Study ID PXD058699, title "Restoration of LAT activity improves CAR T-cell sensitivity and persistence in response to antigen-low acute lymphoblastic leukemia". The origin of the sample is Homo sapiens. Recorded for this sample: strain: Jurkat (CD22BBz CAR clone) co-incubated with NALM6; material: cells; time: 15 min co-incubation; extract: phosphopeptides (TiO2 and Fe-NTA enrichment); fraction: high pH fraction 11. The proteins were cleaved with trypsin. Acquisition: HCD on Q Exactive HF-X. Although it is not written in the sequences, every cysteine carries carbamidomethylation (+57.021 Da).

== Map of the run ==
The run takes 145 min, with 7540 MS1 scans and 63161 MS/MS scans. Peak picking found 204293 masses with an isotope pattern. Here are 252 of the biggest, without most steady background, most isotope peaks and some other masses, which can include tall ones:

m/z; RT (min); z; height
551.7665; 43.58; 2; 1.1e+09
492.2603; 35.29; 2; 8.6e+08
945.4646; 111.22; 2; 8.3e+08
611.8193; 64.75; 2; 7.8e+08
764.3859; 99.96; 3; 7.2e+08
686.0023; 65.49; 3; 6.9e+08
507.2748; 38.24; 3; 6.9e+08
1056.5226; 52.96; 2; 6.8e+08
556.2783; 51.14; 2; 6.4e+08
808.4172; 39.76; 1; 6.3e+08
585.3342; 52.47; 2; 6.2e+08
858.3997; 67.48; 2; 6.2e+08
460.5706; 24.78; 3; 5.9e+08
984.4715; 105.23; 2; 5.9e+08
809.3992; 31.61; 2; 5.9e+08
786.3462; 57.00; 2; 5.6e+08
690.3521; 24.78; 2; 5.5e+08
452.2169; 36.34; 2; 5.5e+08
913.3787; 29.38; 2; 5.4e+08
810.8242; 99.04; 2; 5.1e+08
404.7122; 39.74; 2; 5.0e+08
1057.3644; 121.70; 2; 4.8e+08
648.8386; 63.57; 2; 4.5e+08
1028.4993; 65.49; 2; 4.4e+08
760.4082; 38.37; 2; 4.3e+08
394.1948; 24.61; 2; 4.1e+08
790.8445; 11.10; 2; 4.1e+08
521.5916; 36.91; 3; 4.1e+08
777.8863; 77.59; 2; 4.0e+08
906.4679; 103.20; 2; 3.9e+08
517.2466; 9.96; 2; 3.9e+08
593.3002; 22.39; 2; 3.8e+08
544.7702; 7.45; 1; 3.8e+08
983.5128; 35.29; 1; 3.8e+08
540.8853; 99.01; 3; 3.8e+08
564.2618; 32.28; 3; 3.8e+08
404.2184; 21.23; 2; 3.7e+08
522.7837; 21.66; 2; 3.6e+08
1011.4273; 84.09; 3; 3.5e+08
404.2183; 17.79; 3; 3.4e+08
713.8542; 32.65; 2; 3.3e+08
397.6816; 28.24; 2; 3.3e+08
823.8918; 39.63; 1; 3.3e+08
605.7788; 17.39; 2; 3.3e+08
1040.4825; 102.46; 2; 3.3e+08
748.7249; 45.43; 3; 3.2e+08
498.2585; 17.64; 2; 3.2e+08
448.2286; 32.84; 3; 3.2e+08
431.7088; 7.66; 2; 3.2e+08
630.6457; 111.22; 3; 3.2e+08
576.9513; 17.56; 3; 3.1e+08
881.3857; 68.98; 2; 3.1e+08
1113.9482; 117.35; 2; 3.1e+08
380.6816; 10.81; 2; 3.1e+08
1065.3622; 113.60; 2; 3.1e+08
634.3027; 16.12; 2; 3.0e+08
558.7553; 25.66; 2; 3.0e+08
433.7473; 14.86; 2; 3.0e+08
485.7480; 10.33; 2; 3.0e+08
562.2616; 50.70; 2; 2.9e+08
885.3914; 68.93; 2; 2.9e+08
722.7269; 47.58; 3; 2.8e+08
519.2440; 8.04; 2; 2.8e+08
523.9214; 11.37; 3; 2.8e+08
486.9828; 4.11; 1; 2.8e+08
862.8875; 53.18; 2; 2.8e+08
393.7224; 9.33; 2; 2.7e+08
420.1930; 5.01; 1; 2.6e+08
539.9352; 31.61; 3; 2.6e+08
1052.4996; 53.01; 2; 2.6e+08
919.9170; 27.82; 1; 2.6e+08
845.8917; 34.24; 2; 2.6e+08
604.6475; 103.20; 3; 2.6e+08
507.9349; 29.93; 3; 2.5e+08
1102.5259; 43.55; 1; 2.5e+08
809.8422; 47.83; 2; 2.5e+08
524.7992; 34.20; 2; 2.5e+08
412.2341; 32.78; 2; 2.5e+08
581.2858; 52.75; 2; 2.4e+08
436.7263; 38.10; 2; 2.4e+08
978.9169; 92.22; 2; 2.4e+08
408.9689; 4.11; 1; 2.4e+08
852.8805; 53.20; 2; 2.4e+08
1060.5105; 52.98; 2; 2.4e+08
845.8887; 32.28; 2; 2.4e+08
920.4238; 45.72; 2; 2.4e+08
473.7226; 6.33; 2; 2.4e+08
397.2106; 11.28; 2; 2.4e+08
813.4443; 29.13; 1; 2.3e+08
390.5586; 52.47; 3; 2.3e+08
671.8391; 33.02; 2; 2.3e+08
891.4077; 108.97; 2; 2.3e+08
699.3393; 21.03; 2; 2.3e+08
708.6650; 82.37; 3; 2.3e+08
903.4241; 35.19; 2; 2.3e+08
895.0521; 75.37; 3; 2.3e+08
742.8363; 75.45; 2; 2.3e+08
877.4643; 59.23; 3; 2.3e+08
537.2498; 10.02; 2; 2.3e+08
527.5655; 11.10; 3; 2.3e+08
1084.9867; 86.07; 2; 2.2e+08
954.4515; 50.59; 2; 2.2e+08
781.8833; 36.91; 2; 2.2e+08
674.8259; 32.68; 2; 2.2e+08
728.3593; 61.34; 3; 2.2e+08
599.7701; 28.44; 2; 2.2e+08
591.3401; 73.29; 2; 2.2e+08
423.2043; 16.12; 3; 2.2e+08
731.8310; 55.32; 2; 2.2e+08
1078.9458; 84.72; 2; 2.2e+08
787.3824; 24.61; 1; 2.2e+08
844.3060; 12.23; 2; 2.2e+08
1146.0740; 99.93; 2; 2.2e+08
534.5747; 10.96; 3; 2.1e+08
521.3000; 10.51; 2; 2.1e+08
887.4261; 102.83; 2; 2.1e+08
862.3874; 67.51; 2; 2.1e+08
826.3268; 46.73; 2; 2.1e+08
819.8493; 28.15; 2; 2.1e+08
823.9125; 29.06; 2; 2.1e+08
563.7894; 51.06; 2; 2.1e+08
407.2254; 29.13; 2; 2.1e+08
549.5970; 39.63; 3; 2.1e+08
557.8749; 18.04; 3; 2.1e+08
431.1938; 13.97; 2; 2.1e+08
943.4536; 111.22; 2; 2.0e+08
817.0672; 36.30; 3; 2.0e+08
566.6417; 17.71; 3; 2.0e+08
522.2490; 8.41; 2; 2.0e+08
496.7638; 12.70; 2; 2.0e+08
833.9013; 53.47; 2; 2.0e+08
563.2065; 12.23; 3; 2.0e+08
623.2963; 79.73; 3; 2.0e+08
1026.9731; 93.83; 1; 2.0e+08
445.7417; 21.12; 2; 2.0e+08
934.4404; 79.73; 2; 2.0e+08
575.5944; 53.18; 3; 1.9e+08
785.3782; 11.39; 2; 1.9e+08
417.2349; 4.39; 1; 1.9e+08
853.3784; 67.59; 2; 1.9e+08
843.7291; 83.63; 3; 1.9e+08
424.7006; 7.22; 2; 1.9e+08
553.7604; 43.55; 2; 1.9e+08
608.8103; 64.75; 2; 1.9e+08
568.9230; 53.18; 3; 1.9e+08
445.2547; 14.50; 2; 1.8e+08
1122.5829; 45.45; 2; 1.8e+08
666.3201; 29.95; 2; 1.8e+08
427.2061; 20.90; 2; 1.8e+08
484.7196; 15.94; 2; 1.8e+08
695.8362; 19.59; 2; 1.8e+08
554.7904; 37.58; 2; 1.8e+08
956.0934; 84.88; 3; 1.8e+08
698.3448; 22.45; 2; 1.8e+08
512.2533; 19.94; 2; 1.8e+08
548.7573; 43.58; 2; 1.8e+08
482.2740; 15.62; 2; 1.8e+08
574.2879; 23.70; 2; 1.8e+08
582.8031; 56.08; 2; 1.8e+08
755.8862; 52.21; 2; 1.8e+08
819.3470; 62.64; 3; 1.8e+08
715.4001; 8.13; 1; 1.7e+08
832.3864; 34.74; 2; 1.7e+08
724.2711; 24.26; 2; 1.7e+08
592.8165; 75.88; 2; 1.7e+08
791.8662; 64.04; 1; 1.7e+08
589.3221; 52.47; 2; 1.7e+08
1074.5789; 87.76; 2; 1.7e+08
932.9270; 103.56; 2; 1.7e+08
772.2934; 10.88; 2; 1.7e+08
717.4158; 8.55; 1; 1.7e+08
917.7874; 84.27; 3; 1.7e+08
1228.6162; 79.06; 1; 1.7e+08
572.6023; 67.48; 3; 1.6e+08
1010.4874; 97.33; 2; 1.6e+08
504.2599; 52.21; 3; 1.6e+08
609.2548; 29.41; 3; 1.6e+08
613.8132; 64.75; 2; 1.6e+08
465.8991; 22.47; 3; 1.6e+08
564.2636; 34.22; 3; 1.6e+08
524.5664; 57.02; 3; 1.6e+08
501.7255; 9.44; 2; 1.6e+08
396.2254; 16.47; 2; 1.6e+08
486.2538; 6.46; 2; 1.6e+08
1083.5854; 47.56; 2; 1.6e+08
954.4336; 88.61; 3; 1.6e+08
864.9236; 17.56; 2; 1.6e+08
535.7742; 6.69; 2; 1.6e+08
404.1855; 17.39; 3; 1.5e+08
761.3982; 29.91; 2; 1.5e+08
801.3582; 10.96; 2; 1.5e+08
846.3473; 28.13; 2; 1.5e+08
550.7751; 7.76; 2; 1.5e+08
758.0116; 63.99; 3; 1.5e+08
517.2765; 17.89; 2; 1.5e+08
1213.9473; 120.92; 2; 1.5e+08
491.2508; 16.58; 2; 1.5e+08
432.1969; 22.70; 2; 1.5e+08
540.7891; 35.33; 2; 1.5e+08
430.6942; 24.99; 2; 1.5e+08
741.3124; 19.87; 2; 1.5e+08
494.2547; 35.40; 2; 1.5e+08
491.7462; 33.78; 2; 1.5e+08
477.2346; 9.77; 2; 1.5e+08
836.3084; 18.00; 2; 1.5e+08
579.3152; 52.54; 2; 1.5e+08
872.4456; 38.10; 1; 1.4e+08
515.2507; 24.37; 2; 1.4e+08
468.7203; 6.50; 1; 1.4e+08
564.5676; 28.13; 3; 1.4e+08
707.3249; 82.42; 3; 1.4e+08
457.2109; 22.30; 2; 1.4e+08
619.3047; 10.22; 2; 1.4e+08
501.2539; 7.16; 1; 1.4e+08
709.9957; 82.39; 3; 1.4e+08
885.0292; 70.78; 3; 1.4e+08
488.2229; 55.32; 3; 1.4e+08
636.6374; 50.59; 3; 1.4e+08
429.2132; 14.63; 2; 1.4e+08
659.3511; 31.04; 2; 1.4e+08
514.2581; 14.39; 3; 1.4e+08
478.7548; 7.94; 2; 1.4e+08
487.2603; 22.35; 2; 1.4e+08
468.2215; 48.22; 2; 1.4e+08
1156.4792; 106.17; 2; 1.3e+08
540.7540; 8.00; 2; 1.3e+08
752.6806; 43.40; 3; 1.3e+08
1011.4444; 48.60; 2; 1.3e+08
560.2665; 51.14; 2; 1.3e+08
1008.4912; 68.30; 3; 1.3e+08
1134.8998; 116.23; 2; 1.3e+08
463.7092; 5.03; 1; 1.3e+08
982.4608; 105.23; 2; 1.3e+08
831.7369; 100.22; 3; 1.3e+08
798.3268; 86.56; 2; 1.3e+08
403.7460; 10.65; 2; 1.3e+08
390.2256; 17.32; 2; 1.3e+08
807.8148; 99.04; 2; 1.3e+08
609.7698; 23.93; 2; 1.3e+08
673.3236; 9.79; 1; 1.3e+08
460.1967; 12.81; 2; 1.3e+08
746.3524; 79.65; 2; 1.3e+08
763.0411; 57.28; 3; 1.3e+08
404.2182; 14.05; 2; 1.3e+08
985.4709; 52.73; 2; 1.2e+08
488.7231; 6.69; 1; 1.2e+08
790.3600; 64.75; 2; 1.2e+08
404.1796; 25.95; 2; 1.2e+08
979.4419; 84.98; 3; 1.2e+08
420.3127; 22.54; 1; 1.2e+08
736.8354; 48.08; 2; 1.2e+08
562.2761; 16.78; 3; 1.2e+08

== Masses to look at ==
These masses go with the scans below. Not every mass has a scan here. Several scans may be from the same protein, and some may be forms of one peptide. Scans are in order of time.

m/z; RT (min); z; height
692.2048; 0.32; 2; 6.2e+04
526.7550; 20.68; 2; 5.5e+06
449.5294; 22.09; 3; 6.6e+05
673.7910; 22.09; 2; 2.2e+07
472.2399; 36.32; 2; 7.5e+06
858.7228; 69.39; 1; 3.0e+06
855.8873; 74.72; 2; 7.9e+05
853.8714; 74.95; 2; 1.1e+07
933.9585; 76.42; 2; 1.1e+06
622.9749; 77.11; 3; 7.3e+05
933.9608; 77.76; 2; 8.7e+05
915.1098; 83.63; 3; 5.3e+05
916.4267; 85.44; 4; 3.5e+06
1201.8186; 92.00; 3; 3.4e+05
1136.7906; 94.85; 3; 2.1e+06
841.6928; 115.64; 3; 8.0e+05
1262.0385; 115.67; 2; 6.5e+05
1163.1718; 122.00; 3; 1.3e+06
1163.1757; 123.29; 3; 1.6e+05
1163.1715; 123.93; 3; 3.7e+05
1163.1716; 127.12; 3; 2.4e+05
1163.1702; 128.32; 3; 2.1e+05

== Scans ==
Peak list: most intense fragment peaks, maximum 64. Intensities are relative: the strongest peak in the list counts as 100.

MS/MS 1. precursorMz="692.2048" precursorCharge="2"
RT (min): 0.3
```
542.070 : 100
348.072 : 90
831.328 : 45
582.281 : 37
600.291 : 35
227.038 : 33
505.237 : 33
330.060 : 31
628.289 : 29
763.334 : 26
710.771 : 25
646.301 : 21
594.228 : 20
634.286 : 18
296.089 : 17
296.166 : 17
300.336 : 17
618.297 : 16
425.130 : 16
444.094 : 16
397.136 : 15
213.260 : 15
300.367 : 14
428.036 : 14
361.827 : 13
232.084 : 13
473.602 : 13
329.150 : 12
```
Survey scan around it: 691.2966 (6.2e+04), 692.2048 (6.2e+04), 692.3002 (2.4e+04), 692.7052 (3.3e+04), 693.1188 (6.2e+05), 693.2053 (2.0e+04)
Annotated peaks: 505.24 y4 | 634.29 y5 | 763.33 y6
Candidate: [+42.0106]-S[+79.9663]DS[+79.9663]EEESQDR
Conf.: highly likely, 90%
From: Ras-related protein Rab-28 (RAB28, P51157)

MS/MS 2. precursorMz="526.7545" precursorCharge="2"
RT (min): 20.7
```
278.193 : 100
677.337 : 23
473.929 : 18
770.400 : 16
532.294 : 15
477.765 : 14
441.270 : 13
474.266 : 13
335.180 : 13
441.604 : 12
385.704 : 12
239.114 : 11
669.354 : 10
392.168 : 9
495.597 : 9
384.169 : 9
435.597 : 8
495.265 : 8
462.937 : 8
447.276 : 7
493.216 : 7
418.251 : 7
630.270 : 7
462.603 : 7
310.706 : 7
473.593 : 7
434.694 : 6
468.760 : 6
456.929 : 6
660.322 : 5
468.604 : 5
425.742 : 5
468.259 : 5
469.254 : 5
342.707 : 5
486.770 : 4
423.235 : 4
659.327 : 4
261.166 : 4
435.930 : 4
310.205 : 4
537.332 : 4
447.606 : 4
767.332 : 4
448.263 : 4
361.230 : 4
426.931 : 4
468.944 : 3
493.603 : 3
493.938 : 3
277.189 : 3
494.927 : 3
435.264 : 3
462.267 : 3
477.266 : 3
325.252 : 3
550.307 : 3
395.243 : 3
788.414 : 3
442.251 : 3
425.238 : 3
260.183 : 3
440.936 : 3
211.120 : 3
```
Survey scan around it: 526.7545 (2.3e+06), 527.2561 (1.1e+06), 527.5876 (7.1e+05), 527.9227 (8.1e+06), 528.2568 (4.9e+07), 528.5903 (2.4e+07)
Annotated peaks: 211.12 internal TH-28 | 239.11 internal TH | 260.18 y2-18 | 261.17 y2-17 | 278.19 y2 | 335.18 y6-98^2 | 361.23 y3-98 | 384.17 y6^2 | 385.70 y7-98^2 | 395.24 a4 | 418.25 y4-98 | 423.24 b4 | 434.69 y7^2 | 442.25 y8-98^2 | 477.77 parent-98^2 | 532.29 y5-98 | 630.27 y5 | 669.35 y6-98 | 677.34 b7-98 | 767.33 y6 | 770.40 y7-98
Candidate: ALTHNGT[+79.9663]PR[+6.0201]
Conf.: almost certain, 99%
From: Ras-related GTP-binding protein C (RRAGC, Q9HB90)

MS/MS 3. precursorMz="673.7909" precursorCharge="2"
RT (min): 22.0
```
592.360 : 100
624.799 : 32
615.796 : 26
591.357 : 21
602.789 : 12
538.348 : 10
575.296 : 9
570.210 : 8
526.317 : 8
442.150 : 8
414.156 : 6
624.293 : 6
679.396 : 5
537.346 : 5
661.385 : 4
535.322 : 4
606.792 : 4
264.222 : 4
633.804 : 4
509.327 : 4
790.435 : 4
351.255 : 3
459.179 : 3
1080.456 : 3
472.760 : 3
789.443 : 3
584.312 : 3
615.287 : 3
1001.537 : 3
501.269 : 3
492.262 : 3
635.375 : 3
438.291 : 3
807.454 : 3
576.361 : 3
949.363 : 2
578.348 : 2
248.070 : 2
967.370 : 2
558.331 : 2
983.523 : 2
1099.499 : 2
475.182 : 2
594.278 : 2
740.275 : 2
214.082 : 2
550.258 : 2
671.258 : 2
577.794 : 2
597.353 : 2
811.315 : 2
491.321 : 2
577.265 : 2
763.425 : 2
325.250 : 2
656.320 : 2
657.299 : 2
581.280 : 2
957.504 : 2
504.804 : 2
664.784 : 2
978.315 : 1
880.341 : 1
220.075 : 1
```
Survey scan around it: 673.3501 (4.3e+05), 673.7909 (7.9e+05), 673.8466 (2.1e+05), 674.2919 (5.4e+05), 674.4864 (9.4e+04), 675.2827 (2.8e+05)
Annotated peaks: 220.08 a2 | 248.07 b2 | 264.22 y2 | 351.26 y3 | 414.16 a4 | 438.29 y4 | 442.15 b4 | 472.76 y9-98^2 | 501.27 y10-98^2 | 509.33 y5 | 550.26 y10^2 | 570.21 b5 | 578.35 y6-98 | 581.28 y11-98^2 | 624.80 parent-98^2 | 664.78 parent-18^2 | 671.26 b6 | 679.40 y7-98 | 740.28 b7-98 | 807.45 y8-98 | 811.32 b8-98 | 978.32 b9-18 | 1001.54 y10-98 | 1099.50 y10
Candidate: SCGHQTS[+79.9663]ASSLK[+4.0251]
Conf.: highly likely, 95%
From: Ras-related GTP-binding protein C (RRAGC, Q9HB90)

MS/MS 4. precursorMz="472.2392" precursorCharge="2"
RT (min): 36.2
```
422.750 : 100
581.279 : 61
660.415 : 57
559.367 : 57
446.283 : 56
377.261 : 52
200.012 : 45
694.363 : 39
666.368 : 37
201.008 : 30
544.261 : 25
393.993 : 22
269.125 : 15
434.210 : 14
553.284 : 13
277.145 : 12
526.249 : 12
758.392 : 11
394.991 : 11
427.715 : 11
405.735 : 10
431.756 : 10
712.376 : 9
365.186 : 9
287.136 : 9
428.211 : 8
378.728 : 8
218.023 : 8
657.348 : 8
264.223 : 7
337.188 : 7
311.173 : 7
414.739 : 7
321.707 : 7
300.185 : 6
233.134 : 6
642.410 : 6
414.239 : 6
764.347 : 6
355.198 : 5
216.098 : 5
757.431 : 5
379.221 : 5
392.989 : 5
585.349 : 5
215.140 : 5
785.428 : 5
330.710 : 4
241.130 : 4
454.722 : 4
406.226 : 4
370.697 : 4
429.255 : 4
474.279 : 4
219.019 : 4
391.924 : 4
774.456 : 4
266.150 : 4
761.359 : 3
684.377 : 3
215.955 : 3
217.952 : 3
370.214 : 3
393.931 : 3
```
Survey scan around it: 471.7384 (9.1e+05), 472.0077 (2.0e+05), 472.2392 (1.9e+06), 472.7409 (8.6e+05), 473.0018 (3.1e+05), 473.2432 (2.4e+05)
Annotated peaks: 269.13 b3-18 | 287.14 b3 | 330.71 y6-98^2 | 370.70 y6-18^2 | 377.26 y3 | 427.72 y7-18^2 | 428.21 y7-17^2 | 446.28 y4-98 | 526.25 y4-18 | 544.26 y4 | 559.37 y5-98 | 657.35 y5 | 660.42 y6-98 | 758.39 y6 | 774.46 y7-98
Candidate: ANTLS[+79.9663]PVR[+6.0201]
Conf.: almost certain, 99%
From: Inactive tyrosine-protein kinase PEAK1 (PEAK1, Q9H792)

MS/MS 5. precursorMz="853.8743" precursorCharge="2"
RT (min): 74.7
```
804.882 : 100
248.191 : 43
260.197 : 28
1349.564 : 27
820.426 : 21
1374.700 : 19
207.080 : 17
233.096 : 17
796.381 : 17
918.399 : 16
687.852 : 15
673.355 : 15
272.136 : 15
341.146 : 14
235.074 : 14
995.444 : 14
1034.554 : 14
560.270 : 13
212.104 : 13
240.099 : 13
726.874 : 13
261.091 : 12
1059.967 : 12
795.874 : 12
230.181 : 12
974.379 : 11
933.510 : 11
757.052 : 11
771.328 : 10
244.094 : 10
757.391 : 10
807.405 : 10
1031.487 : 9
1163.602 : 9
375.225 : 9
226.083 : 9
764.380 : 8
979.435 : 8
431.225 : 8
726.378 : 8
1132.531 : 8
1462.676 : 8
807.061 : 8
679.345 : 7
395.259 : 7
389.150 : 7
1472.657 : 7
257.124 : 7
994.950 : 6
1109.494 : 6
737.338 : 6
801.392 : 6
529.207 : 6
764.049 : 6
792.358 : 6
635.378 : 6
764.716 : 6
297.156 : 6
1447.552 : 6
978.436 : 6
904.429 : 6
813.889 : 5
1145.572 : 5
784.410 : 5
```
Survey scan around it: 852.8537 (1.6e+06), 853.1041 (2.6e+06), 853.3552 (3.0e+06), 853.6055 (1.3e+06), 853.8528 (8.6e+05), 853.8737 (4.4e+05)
Annotated peaks: 207.08 a2 | 212.10 internal PN | 226.08 internal NE-18 | 235.07 b2 | 244.09 internal NE | 341.15 internal PNE | 431.23 y4-98 | 529.21 y4 | 560.27 y5-98 | 673.36 y6-98 | 687.85 y12-98^2 | 771.33 y6 | 804.88 parent-98^2 | 820.43 y7-98 | 918.40 y7 | 933.51 y8-98 | 1031.49 y8 | 1034.55 y9-98 | 1132.53 y9 | 1163.60 y10-98 | 1374.70 y12-98 | 1462.68 b13-98 | 1472.66 y12
Candidate: M[+15.9949]SPNETLFLES[+79.9663]TNK
Conf.: more likely than not, 65%
Next best: M[+15.9949]SPNETLFLEST[+79.9663]NK [less likely, 30%]
From: Ras-related GTP-binding protein C (RRAGC, Q9HB90) (or a close relative)

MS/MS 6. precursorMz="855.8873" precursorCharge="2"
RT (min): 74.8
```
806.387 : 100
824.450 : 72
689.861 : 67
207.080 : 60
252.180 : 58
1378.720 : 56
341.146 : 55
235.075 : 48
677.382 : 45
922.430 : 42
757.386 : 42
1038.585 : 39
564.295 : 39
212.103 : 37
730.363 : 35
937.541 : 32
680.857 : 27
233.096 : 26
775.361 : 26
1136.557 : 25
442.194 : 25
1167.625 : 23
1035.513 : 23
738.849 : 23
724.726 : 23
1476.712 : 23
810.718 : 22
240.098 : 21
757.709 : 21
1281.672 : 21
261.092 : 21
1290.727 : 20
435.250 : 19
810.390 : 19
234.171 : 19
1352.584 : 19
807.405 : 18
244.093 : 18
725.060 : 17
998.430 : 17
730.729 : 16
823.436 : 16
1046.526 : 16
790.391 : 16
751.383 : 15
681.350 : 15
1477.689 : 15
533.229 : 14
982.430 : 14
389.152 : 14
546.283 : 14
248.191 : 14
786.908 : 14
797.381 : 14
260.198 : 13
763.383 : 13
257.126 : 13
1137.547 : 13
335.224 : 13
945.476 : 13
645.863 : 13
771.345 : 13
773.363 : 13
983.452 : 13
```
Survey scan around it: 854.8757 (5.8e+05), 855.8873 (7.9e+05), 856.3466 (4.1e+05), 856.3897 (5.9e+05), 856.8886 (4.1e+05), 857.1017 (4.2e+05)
Annotated peaks: 207.08 a2 | 212.10 internal PN | 235.08 b2 | 244.09 internal NE | 341.15 internal PNE | 435.25 y4-98 | 442.19 internal PNET | 533.23 y4 | 564.30 y5-98 | 677.38 y6-98 | 689.86 y12-98^2 | 738.85 y12^2 | 771.35 b7-18 | 773.36 y13-18^2 | 775.36 y6 | 824.45 y7-98 | 922.43 y7 | 937.54 y8-98 | 1035.51 y8 | 1038.59 y9-98 | 1136.56 y9 | 1167.63 y10-98 | 1281.67 y11-98 | 1378.72 y12-98 | 1476.71 y12
Candidate: M[+15.9949]SPNETLFLES[+79.9663]TNK[+4.0251]
Conf.: about even, 60%
Next best: M[+15.9949]SPNETLFLEST[+79.9663]NK[+4.0251] [about even, 40%]
From: Ras-related GTP-binding protein C (RRAGC, Q9HB90) (or a close relative)

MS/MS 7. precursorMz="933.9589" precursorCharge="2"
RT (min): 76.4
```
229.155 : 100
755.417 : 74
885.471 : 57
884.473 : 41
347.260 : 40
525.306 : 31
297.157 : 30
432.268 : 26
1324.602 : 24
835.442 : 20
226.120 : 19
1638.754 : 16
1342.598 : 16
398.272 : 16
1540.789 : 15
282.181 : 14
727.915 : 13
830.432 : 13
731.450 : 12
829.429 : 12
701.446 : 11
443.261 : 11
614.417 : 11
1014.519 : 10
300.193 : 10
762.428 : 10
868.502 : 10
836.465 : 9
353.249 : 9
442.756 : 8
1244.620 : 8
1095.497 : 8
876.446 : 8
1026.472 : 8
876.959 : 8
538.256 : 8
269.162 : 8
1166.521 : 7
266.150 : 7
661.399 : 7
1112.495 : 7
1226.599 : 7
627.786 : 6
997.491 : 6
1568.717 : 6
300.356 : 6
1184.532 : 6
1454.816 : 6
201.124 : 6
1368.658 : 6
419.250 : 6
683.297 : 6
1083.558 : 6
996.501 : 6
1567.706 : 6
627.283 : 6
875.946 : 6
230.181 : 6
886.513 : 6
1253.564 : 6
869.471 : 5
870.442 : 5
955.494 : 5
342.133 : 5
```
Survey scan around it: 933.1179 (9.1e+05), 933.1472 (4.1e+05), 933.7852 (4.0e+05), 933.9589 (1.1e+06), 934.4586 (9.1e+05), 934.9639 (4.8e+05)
Annotated peaks: 432.27 y4 | 727.92 y13^2 | 755.42 y7 | 762.43 y14-98^2 | 868.50 y8 | 1014.52 b9-98 | 1112.50 b9 | 1454.82 y13
Candidate: NMS[+79.9663]PDEIK[+4.0251]IPPEPPGR[+6.0201]
Conf.: more likely than not, 65%
Next best: another sequence or form [less likely, 35%]
From: SAP30-binding protein (SAP30BP, Q9UHR5), if the peptide is right

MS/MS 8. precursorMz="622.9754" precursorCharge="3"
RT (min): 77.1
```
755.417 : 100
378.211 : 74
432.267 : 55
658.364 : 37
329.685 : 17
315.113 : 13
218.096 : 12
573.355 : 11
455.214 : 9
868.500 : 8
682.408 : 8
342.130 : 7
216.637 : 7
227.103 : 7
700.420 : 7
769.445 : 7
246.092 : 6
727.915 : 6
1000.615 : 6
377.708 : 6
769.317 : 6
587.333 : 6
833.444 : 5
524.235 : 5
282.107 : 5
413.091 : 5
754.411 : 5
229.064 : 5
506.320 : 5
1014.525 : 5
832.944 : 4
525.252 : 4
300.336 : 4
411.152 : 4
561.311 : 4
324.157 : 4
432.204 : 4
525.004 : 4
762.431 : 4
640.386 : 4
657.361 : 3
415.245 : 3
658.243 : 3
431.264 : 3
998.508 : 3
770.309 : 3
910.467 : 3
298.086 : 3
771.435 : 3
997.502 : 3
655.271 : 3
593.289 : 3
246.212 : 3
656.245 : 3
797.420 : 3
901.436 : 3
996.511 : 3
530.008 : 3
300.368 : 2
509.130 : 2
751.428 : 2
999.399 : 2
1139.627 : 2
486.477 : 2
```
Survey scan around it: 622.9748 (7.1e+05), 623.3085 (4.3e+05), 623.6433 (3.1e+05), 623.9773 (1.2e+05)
Annotated peaks: 216.64 y4^2 | 218.10 a2 | 227.10 internal PE | 229.06 b2-17 | 246.09 b2 | 246.21 internal IK[+4.0251] | 315.11 b3-98 | 324.16 internal PPE | 329.69 y6^2 | 342.13 internal PDE | 378.21 y7^2 | 413.09 b3 | 415.25 y4-17 | 432.27 y4 | 455.21 internal PDEI | 509.13 internal S[+79.9663]PDE | 561.31 y5 | 587.33 internal PDEIK[+4.0251] | 658.36 y6 | 700.42 internal PDEIK[+4.0251]I | 727.92 y13^2 | 755.42 y7 | 762.43 y14-98^2 | 769.32 b7-98 | 868.50 y8 | 901.44 b8-98 | 1000.62 y9 | 1014.53 b9-98
Candidate: NMS[+79.9663]PDEIK[+4.0251]IPPEPPGR[+6.0201]
Conf.: almost certain, 99%
From: SAP30-binding protein (SAP30BP, Q9UHR5)

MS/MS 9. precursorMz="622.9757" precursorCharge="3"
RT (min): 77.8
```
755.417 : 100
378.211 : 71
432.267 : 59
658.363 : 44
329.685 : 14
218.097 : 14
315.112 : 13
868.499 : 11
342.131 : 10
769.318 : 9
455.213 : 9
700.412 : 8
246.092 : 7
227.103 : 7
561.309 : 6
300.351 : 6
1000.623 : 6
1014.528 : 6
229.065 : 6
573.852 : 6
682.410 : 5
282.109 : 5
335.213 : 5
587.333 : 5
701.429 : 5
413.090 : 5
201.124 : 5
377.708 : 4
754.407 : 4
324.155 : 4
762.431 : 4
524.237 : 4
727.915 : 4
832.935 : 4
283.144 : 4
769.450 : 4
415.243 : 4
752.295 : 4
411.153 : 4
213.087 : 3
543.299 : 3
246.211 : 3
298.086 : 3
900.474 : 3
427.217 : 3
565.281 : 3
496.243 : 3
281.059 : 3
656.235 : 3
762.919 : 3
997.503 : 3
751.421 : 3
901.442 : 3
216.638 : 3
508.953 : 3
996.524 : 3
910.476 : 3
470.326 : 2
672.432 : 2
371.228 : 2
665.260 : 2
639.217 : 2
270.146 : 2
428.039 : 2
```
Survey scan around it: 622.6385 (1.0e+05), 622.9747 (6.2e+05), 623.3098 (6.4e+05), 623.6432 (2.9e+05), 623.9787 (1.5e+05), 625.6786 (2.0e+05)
The same precursor as scan 8. The peaks in common include that scan's y5, y6, y6^2, y7, y7^2, y8, y9 and y13^2.
Annotated peaks: 213.09 internal PD | 216.64 y4^2 | 218.10 a2 | 227.10 internal PE | 229.07 b2-17 | 246.09 b2 | 246.21 internal IK[+4.0251] | 315.11 b3-98 | 324.16 internal PPE | 329.69 y6^2 | 335.21 y3 | 342.13 internal PDE | 378.21 y7^2 | 413.09 b3 | 415.24 y4-17 | 432.27 y4 | 455.21 internal PDEI | 543.30 y5-18 | 561.31 y5 | 587.33 internal PDEIK[+4.0251] | 656.24 b6-98 | 658.36 y6 | 727.92 y13^2 | 755.42 y7 | 762.43 y14-98^2 | 769.32 b7-98 | 868.50 y8 | 901.44 b8-98 | 1000.62 y9 | 1014.53 b9-98
Candidate: NMS[+79.9663]PDEIK[+4.0251]IPPEPPGR[+6.0201]
Conf.: almost certain, 99%
From: SAP30-binding protein (SAP30BP, Q9UHR5)

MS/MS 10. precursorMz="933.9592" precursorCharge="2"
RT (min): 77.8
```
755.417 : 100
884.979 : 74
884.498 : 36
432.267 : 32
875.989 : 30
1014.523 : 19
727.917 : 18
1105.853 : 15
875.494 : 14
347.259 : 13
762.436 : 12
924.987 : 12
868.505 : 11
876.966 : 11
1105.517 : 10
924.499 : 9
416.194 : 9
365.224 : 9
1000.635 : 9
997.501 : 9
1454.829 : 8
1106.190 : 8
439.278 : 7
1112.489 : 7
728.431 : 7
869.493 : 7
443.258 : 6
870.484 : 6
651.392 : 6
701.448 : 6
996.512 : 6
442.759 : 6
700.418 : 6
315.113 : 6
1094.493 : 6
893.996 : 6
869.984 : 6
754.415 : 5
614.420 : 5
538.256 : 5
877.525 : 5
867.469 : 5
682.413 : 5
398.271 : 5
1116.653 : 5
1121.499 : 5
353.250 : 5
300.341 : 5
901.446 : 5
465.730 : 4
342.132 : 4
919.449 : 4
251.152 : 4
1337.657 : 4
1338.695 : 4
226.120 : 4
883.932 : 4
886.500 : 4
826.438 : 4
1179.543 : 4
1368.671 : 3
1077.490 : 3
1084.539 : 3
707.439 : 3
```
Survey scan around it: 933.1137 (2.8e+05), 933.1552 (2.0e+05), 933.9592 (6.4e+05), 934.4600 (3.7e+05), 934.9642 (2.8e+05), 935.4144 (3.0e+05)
The same neutral mass as scan 8, at another charge. Shared peaks include scan 8's y4, y7, y8 and y13^2.
Annotated peaks: 315.11 b3-98 | 342.13 internal PDE | 432.27 y4 | 700.42 internal PDEIK[+4.0251]I | 727.92 y13^2 | 755.42 y7 | 762.44 y14-98^2 | 868.51 y8 | 884.98 parent-98^2 | 901.45 b8-98 | 1014.52 b9-98 | 1094.49 b9-18 | 1454.83 y13
Candidate: NMS[+79.9663]PDEIK[+4.0251]IPPEPPGR[+6.0201]
Conf.: highly likely, 90%
From: SAP30-binding protein (SAP30BP, Q9UHR5)

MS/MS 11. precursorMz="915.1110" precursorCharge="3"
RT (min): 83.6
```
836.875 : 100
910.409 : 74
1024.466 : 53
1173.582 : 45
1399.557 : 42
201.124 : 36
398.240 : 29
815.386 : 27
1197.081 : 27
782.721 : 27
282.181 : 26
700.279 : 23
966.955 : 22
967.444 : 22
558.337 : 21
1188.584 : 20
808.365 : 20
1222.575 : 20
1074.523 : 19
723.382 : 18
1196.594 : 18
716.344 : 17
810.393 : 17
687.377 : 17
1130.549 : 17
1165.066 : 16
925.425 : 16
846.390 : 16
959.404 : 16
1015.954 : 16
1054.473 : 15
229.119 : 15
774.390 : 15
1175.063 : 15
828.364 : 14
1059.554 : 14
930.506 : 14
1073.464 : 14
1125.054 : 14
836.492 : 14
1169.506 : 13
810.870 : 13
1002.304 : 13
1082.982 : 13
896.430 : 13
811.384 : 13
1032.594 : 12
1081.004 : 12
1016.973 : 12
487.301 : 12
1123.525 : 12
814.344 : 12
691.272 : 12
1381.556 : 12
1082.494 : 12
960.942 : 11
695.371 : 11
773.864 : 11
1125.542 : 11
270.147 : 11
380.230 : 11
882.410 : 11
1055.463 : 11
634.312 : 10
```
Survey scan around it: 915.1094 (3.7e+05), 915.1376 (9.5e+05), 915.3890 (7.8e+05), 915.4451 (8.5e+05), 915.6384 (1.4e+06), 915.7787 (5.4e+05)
Annotated peaks: 201.12 b2 | 282.18 b3-18 | 634.31 y11^2 | 774.39 y7 | 815.39 y22^3 | 1074.52 y20-98^2 | 1123.53 y20^2 | 1125.05 y21-98^2 | 1130.55 y10 | 1173.58 y22-98^2 | 1222.58 y22^2
Candidate: VTVPTSGNTIES[+79.9663]PLHENISNSTSFK[+4.0251]
Conf.: more likely than not, 80%
Next best: VTVPTS[+79.9663]GNTIESPLHENISNSTSFK[+4.0251] [less likely, 5%]; another sequence or form [less likely, 15%]
From: Angiogenic factor with G patch and FHA domains 1 (AGGF1, Q8N302)

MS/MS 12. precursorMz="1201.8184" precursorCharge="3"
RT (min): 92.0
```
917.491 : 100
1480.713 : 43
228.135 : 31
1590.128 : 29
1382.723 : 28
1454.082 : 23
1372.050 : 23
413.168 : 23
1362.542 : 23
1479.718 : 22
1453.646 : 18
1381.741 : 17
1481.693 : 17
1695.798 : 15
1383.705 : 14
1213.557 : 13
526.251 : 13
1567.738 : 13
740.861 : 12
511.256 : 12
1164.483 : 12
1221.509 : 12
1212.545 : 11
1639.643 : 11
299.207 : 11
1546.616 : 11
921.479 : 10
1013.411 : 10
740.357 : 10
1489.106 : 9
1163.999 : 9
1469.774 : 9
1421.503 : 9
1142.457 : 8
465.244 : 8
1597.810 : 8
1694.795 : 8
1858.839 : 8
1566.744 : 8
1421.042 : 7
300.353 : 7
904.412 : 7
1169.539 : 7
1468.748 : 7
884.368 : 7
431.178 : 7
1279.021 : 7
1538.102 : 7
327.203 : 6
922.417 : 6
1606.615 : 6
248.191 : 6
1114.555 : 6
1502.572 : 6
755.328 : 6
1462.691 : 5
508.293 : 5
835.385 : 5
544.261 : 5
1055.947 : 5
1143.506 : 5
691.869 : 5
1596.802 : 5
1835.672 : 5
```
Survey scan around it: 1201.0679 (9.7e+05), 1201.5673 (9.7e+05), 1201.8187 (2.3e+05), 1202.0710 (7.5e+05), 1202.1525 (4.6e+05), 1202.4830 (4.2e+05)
Annotated peaks: 228.14 b3 | 299.21 a4 | 327.20 b4 | 511.26 y4 | 755.33 y6 | 884.37 y7 | 1013.41 y8 | 1055.95 y18^2 | 1142.46 y9 | 1164.00 y20-98^2 | 1221.51 y21-98^2 | 1279.02 y22-98^2 | 1362.54 y11 | 1372.05 y24-98^2 | 1421.04 y24^2 | 1489.11 y26-98^2 | 1502.57 y25^2 | 1538.10 y26^2 | 1546.62 y27-98^2 | 1590.13 y28-98^2 | 1606.62 y13 | 1835.67 y16
Candidate: GGLVSDAYGEDDFS[+79.9663]R[+6.0201]LGGDEDGYEEEEDENSR[+6.0201]
Conf.: almost certain, 99%
From: SAP30-binding protein (SAP30BP, Q9UHR5)

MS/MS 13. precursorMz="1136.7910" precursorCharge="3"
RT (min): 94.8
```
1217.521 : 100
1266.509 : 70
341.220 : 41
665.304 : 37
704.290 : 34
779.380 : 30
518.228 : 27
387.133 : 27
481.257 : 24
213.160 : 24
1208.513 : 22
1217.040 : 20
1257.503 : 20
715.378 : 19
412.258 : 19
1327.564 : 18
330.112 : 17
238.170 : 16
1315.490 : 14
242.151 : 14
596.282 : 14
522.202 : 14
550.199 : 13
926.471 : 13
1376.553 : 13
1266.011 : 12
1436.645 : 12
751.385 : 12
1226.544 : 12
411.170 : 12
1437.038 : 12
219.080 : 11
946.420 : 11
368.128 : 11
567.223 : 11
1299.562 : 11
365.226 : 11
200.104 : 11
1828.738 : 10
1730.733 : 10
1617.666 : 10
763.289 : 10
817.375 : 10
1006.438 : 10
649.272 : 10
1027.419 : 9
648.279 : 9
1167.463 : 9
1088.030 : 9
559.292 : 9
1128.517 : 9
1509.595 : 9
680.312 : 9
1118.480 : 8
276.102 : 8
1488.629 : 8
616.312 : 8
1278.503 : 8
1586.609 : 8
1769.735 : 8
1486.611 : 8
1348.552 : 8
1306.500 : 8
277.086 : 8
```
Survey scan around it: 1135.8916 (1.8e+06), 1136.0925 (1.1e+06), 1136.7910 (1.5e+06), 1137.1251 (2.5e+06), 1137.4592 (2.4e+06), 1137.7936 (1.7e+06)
Annotated peaks: -
Candidate: unidentified

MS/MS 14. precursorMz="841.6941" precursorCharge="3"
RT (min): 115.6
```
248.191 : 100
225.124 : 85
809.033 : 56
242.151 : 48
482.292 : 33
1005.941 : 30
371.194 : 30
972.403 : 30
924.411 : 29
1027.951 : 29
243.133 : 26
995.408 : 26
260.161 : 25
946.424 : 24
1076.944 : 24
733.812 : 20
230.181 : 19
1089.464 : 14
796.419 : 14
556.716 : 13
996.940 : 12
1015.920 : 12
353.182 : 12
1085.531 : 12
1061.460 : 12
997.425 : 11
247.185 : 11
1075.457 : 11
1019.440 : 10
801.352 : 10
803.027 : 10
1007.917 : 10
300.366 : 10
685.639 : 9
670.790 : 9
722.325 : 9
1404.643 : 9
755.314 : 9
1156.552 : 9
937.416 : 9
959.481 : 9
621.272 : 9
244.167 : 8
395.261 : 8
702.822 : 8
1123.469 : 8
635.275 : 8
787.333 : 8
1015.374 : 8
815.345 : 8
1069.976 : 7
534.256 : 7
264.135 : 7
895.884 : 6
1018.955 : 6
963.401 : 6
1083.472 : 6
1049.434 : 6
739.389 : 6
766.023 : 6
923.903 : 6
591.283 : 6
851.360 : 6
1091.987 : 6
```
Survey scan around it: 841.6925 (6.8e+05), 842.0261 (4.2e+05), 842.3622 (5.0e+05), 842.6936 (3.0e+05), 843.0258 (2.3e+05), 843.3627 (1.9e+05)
Annotated peaks: 230.18 y2-18 | 242.15 internal LAG | 248.19 y2 | 395.26 y3 | 482.29 y4 | 739.39 y7 | 796.42 y8 | 809.03 parent-98^3 | 959.48 y9 | 1007.92 y19-17^2 | 1085.53 y11-98 | 1156.55 y12-98
Candidate: SLQYGAEET[+79.9663]PLAGS[+79.9663]YGAADSFPK[+4.0251]
Conf.: about even, 60%
Next best: S[+79.9663]LQYGAEETPLAGS[+79.9663]YGAADSFPK[+4.0251] [less likely, 15%]; SLQY[+79.9663]GAEETPLAGS[+79.9663]YGAADSFPK[+4.0251] [less likely, 10%]; another sequence or form [less likely, 15%]
From: Ras-related GTP-binding protein C (RRAGC, Q9HB90)

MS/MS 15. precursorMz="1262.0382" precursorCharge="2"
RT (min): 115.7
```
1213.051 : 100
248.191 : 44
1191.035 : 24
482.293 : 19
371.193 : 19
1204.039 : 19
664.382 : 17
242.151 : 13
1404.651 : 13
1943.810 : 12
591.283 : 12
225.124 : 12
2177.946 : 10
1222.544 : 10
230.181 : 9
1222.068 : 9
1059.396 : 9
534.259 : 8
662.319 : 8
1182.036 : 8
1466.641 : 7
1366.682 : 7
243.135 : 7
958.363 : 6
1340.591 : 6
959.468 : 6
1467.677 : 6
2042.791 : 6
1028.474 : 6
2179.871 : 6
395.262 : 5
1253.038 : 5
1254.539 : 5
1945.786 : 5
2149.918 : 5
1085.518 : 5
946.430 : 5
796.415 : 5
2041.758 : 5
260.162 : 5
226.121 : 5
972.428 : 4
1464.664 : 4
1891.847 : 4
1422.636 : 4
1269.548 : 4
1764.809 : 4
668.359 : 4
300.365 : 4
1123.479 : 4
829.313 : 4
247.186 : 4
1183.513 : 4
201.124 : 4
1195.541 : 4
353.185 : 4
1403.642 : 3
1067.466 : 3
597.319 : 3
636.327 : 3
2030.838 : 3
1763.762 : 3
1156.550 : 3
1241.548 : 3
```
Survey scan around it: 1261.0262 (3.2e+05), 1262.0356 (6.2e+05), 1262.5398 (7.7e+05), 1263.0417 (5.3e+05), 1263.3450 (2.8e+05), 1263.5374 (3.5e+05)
Annotated peaks: 201.12 b2 | 230.18 y2-18 | 242.15 internal LQ | 248.19 y2 | 395.26 y3 | 482.29 y4 | 597.32 y5 | 668.36 y6 | 796.42 y8 | 829.31 b7 | 958.36 b8 | 959.47 y9 | 1059.40 b9 | 1085.52 y11-98 | 1156.55 y12-98 | 1183.51 y11 | 1213.05 parent-98^2 | 1241.55 a11 | 1253.04 parent-18^2 | 1254.54 y12 | 1269.55 b11 | 1340.59 b12 | 1366.68 y14-98 | 1464.66 y14 | 1466.64 b14-98 | 1943.81 b19-98 | 2030.84 b20-98 | 2041.76 b19 | 2177.95 b21-98
Candidate: SLQY[+79.9663]GAEETPLAGS[+79.9663]YGAADSFPK[+4.0251]
Conf.: highly likely, 95%
From: Ras-related GTP-binding protein C (RRAGC, Q9HB90)

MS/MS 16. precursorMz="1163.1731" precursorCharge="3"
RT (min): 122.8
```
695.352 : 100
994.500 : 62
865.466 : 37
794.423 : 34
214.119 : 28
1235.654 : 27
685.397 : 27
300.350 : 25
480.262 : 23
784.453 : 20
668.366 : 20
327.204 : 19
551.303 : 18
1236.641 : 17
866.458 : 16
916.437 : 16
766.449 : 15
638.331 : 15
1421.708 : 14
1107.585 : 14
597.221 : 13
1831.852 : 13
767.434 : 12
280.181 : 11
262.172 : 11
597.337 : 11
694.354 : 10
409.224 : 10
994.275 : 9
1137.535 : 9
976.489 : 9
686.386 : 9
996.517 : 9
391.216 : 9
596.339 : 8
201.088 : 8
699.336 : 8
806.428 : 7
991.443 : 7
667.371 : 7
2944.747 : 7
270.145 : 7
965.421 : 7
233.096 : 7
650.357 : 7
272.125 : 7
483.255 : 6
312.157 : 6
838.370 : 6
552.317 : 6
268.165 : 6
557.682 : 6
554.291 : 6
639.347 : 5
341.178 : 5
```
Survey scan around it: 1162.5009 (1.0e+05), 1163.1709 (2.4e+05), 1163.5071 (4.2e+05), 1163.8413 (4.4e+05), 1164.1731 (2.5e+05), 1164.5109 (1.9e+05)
Annotated peaks: 201.09 internal AE | 214.12 b2 | 262.17 y2-18 | 272.13 internal AAE | 280.18 y2 | 327.20 b3 | 391.22 y3-18 | 409.22 y3 | 480.26 y4 | 483.26 b5-18 | 551.30 y5 | 554.29 y11^2 | 596.34 b6-18 | 638.33 y6 | 668.37 b7-17 | 685.40 b7 | 695.35 y7 | 766.45 b8-18 | 767.43 b8-17 | 784.45 b8 | 794.42 y8 | 865.47 y9 | 916.44 y19-98^2 | 965.42 y19^2 | 976.49 y10-18 | 994.50 y10 | 1107.59 y11 | 1235.65 y13 | 1421.71 y15 | 1831.85 y19-98
Candidate: NVLSSLAVYAEDS[+79.9663]EPES[+79.9663]DGEAGIEAVGSAAEEK[+4.0251]
Conf.: more likely than not, 80%
Next best: NVLSSLAVY[+79.9663]AEDSEPES[+79.9663]DGEAGIEAVGSAAEEK[+4.0251] [less likely, 20%]
From: SAP30-binding protein (SAP30BP, Q9UHR5)

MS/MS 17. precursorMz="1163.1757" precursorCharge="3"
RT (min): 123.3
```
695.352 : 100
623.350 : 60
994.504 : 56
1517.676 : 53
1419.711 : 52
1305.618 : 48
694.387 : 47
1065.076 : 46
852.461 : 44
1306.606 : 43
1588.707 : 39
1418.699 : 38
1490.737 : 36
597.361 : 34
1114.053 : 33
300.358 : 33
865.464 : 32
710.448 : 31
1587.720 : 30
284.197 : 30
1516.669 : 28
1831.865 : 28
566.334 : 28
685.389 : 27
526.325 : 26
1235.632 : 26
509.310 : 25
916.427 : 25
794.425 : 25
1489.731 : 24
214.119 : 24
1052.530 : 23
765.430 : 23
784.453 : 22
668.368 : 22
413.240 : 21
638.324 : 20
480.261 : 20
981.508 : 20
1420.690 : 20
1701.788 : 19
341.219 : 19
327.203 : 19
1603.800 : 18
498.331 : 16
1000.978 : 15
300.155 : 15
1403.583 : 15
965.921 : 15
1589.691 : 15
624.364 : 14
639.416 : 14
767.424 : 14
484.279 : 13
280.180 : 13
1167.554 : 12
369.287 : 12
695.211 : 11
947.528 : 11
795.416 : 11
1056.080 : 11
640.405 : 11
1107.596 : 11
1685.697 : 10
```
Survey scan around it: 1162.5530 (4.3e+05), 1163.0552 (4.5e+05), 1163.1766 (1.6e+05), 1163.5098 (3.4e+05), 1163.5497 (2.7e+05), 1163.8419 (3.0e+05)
Annotated peaks: 214.12 b2 | 280.18 y2 | 284.20 internal LAV | 300.16 internal GIE | 327.20 b3 | 413.24 internal IEAV | 480.26 y4 | 638.32 y6 | 668.37 b7-17 | 685.39 b7 | 695.35 y7 | 767.42 b8-17 | 784.45 b8 | 794.43 y8 | 865.46 y9 | 916.43 y19-98^2 | 947.53 b9 | 994.50 y10 | 1107.60 y11 | 1235.63 y13 | 1588.71 y31-98^2 | 1685.70 y17-18 | 1831.87 y19-98
Candidate: NVLSSLAVYAEDS[+79.9663]EPES[+79.9663]DGEAGIEAVGSAAEEK[+4.0251]
Conf.: highly likely, 90%
From: SAP30-binding protein (SAP30BP, Q9UHR5)

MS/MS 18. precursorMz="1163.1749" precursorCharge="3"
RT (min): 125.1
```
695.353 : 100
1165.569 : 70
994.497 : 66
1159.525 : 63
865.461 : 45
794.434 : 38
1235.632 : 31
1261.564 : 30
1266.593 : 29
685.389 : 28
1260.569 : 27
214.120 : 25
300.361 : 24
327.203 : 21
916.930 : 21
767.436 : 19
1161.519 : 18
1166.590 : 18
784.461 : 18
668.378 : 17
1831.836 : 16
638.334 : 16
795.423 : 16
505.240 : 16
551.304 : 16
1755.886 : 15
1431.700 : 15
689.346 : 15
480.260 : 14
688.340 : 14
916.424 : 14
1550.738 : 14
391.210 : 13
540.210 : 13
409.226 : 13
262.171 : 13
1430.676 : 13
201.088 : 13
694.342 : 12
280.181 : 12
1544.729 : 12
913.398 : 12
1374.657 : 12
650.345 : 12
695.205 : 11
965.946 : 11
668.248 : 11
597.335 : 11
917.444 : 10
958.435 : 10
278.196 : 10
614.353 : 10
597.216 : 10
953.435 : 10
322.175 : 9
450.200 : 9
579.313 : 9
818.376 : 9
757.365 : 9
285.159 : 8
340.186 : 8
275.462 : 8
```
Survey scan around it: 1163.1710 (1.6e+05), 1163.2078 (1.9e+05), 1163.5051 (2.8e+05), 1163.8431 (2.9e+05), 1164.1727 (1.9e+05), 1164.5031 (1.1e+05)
Same precursor as scan 17, but 2 min later. The peaks in common include that scan's y2, y4, y6, y7, y8, y9, y10 and y13.
Annotated peaks: 201.09 internal AE | 214.12 b2 | 262.17 y2-18 | 280.18 y2 | 327.20 b3 | 391.21 y3-18 | 409.23 y3 | 480.26 y4 | 551.30 y5 | 597.34 b6-17 | 614.35 b6 | 638.33 y6 | 685.39 b7 | 695.35 y7 | 767.44 b8-17 | 784.46 b8 | 794.43 y8 | 865.46 y9 | 916.42 y19-98^2 | 916.93 y19-98^2+i | 994.50 y10 | 1235.63 y13 | 1831.84 y19-98
Candidate: NVLSSLAVYAEDS[+79.9663]EPES[+79.9663]DGEAGIEAVGSAAEEK[+4.0251]
Conf.: highly likely, 85%
Next best: NVLSSLAVY[+79.9663]AEDSEPES[+79.9663]DGEAGIEAVGSAAEEK[+4.0251] [less likely, 10%]
From: SAP30-binding protein (SAP30BP, Q9UHR5)

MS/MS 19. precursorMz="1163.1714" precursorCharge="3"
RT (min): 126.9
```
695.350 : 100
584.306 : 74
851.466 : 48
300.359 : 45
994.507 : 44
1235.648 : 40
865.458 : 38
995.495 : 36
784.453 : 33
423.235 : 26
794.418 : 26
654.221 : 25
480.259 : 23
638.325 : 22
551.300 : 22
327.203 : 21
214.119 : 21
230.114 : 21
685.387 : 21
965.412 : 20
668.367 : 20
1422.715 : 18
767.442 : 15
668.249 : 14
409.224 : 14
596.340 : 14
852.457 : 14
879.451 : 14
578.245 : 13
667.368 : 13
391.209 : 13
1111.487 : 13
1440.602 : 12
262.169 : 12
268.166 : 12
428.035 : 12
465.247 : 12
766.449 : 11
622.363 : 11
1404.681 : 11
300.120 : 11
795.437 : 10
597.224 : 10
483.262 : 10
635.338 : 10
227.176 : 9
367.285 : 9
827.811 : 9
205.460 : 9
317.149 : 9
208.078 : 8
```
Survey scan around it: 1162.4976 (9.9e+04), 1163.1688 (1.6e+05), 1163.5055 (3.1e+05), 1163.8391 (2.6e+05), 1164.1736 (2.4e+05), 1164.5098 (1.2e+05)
Same precursor as scan 18, but 2 min later. Recurring here: scan 18's y4, y5, y6, y7, y8, y9, y10 and y13.
Annotated peaks: 214.12 b2 | 230.11 internal SAA | 262.17 y2-18 | 327.20 b3 | 391.21 y3-18 | 409.22 y3 | 480.26 y4 | 483.26 b5-18 | 551.30 y5 | 596.34 b6-18 | 638.33 y6 | 667.37 b7-18 | 668.37 b7-17 | 685.39 b7 | 695.35 y7 | 766.45 b8-18 | 767.44 b8-17 | 784.45 b8 | 794.42 y8 | 865.46 y9 | 965.41 y19^2 | 994.51 y10 | 1235.65 y13 | 1404.68 y15-17
Candidate: NVLSSLAVYAEDS[+79.9663]EPES[+79.9663]DGEAGIEAVGSAAEEK[+4.0251]
Conf.: more likely than not, 70%
Next best: NVLSSLAVY[+79.9663]AEDSEPES[+79.9663]DGEAGIEAVGSAAEEK[+4.0251] [less likely, 15%]; another sequence or form [less likely, 15%]
From: SAP30-binding protein (SAP30BP, Q9UHR5)

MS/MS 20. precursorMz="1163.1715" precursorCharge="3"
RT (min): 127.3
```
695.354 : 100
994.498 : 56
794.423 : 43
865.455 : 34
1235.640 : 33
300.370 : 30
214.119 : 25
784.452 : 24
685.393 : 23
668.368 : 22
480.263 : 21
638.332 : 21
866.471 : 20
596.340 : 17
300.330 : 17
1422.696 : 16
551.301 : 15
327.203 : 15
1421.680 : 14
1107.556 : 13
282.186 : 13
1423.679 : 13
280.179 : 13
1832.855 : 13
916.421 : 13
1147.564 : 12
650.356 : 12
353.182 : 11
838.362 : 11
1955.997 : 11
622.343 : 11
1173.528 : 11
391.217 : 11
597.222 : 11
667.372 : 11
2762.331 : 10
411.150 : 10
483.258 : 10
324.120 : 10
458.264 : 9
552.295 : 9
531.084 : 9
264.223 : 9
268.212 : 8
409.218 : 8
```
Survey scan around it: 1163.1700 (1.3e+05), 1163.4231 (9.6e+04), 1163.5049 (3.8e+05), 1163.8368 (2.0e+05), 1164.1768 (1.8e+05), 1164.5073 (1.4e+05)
The same precursor as scan 18, but 2 min later. Shared peaks include scan 18's y4, y5, y6, y7, y8, y9, y10 and y13.
Annotated peaks: 214.12 b2 | 280.18 y2 | 327.20 b3 | 391.22 y3-18 | 409.22 y3 | 480.26 y4 | 483.26 b5-18 | 551.30 y5 | 596.34 b6-18 | 638.33 y6 | 667.37 b7-18 | 668.37 b7-17 | 685.39 b7 | 695.35 y7 | 784.45 b8 | 794.42 y8 | 865.46 y9 | 916.42 y19-98^2 | 994.50 y10 | 1147.56 y12-17 | 1235.64 y13 | 1421.68 y15
Candidate: NVLSSLAVYAEDS[+79.9663]EPES[+79.9663]DGEAGIEAVGSAAEEK[+4.0251]
Conf.: more likely than not, 75%
Next best: NVLSSLAVY[+79.9663]AEDSEPES[+79.9663]DGEAGIEAVGSAAEEK[+4.0251] [less likely, 20%]
From: SAP30-binding protein (SAP30BP, Q9UHR5)

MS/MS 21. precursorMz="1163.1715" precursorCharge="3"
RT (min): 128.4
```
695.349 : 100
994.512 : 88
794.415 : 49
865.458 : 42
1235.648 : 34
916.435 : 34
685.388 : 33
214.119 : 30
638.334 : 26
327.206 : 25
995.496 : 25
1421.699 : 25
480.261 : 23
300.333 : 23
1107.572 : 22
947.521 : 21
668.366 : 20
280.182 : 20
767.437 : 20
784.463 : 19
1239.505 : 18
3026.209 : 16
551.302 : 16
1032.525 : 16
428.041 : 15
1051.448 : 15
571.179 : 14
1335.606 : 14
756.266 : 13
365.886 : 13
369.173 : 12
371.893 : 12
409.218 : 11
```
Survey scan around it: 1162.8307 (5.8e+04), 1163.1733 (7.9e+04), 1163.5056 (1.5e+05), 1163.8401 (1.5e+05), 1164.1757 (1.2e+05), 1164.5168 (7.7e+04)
Same precursor as scan 18, but 3 min later. Recurring here: that scan's y4, y5, y6, y7, y8, y9, y10 and y13.
Annotated peaks: 214.12 b2 | 280.18 y2 | 327.21 b3 | 409.22 y3 | 480.26 y4 | 551.30 y5 | 638.33 y6 | 668.37 b7-17 | 685.39 b7 | 695.35 y7 | 767.44 b8-17 | 784.46 b8 | 794.42 y8 | 865.46 y9 | 916.44 y19-98^2 | 947.52 b9 | 994.51 y10 | 1107.57 y11 | 1235.65 y13 | 1421.70 y15
Candidate: NVLSSLAVYAEDS[+79.9663]EPES[+79.9663]DGEAGIEAVGSAAEEK[+4.0251]
Conf.: almost certain, 98%
From: SAP30-binding protein (SAP30BP, Q9UHR5)

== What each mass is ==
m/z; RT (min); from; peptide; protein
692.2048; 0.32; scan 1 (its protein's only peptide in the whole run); [+42.0106]-S[+79.9663]DS[+79.9663]EEESQDR; RAB28 (rests on one peptide)
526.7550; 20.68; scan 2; ALTHNGT[+79.9663]PR[+6.0201]; RRAGC
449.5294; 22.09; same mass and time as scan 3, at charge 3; SCGHQTS[+79.9663]ASSLK[+4.0251]; RRAGC
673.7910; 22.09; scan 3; SCGHQTS[+79.9663]ASSLK[+4.0251]; RRAGC
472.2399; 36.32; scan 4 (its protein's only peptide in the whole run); ANTLS[+79.9663]PVR[+6.0201]; PEAK1 (rests on one peptide)
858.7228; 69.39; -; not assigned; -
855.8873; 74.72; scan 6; M[+15.9949]SPNETLFLES[+79.9663]TNK[+4.0251] (site uncertain); RRAGC (or a close relative)
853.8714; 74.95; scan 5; M[+15.9949]SPNETLFLES[+79.9663]TNK (site uncertain); RRAGC (or a close relative)
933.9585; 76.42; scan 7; NMS[+79.9663]PDEIK[+4.0251]IPPEPPGR[+6.0201] (uncertain); SAP30BP, if the peptide is right
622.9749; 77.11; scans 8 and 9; NMS[+79.9663]PDEIK[+4.0251]IPPEPPGR[+6.0201]; SAP30BP
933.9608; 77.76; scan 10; NMS[+79.9663]PDEIK[+4.0251]IPPEPPGR[+6.0201]; SAP30BP
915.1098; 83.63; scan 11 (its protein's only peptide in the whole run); VTVPTSGNTIES[+79.9663]PLHENISNSTSFK[+4.0251] (site uncertain); AGGF1 (rests on one peptide)
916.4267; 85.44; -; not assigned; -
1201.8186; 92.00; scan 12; GGLVSDAYGEDDFS[+79.9663]R[+6.0201]LGGDEDGYEEEEDENSR[+6.0201]; SAP30BP
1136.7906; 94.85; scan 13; not assigned; -
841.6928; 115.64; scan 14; SLQYGAEET[+79.9663]PLAGS[+79.9663]YGAADSFPK[+4.0251] (site uncertain); RRAGC
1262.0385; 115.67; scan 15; SLQY[+79.9663]GAEETPLAGS[+79.9663]YGAADSFPK[+4.0251]; RRAGC
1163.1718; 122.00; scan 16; NVLSSLAVYAEDS[+79.9663]EPES[+79.9663]DGEAGIEAVGSAAEEK[+4.0251] (site uncertain); SAP30BP
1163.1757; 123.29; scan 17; NVLSSLAVYAEDS[+79.9663]EPES[+79.9663]DGEAGIEAVGSAAEEK[+4.0251]; SAP30BP
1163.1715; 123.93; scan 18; NVLSSLAVYAEDS[+79.9663]EPES[+79.9663]DGEAGIEAVGSAAEEK[+4.0251] (site uncertain); SAP30BP
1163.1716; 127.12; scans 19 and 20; NVLSSLAVYAEDS[+79.9663]EPES[+79.9663]DGEAGIEAVGSAAEEK[+4.0251] (site uncertain); SAP30BP
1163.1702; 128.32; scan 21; NVLSSLAVYAEDS[+79.9663]EPES[+79.9663]DGEAGIEAVGSAAEEK[+4.0251]; SAP30BP

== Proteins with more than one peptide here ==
- Scans 2, 3, 5, 6, 14 and 15: 4 peptides of Ras-related GTP-binding protein C (RRAGC, Q9HB90). These scans cover residues 2-24, 85-98 and 376-396 of its 399 residues. 1 of the peptides could also come from a close relative.
- Scans 8, 9, 10, 12, 16, 17, 18, 19, 20 and 21: 3 peptides of SAP30-binding protein (SAP30BP, Q9UHR5). These scans cover residues 6-70 and 111-126 of its 308 residues. Scan 7 may belong here too.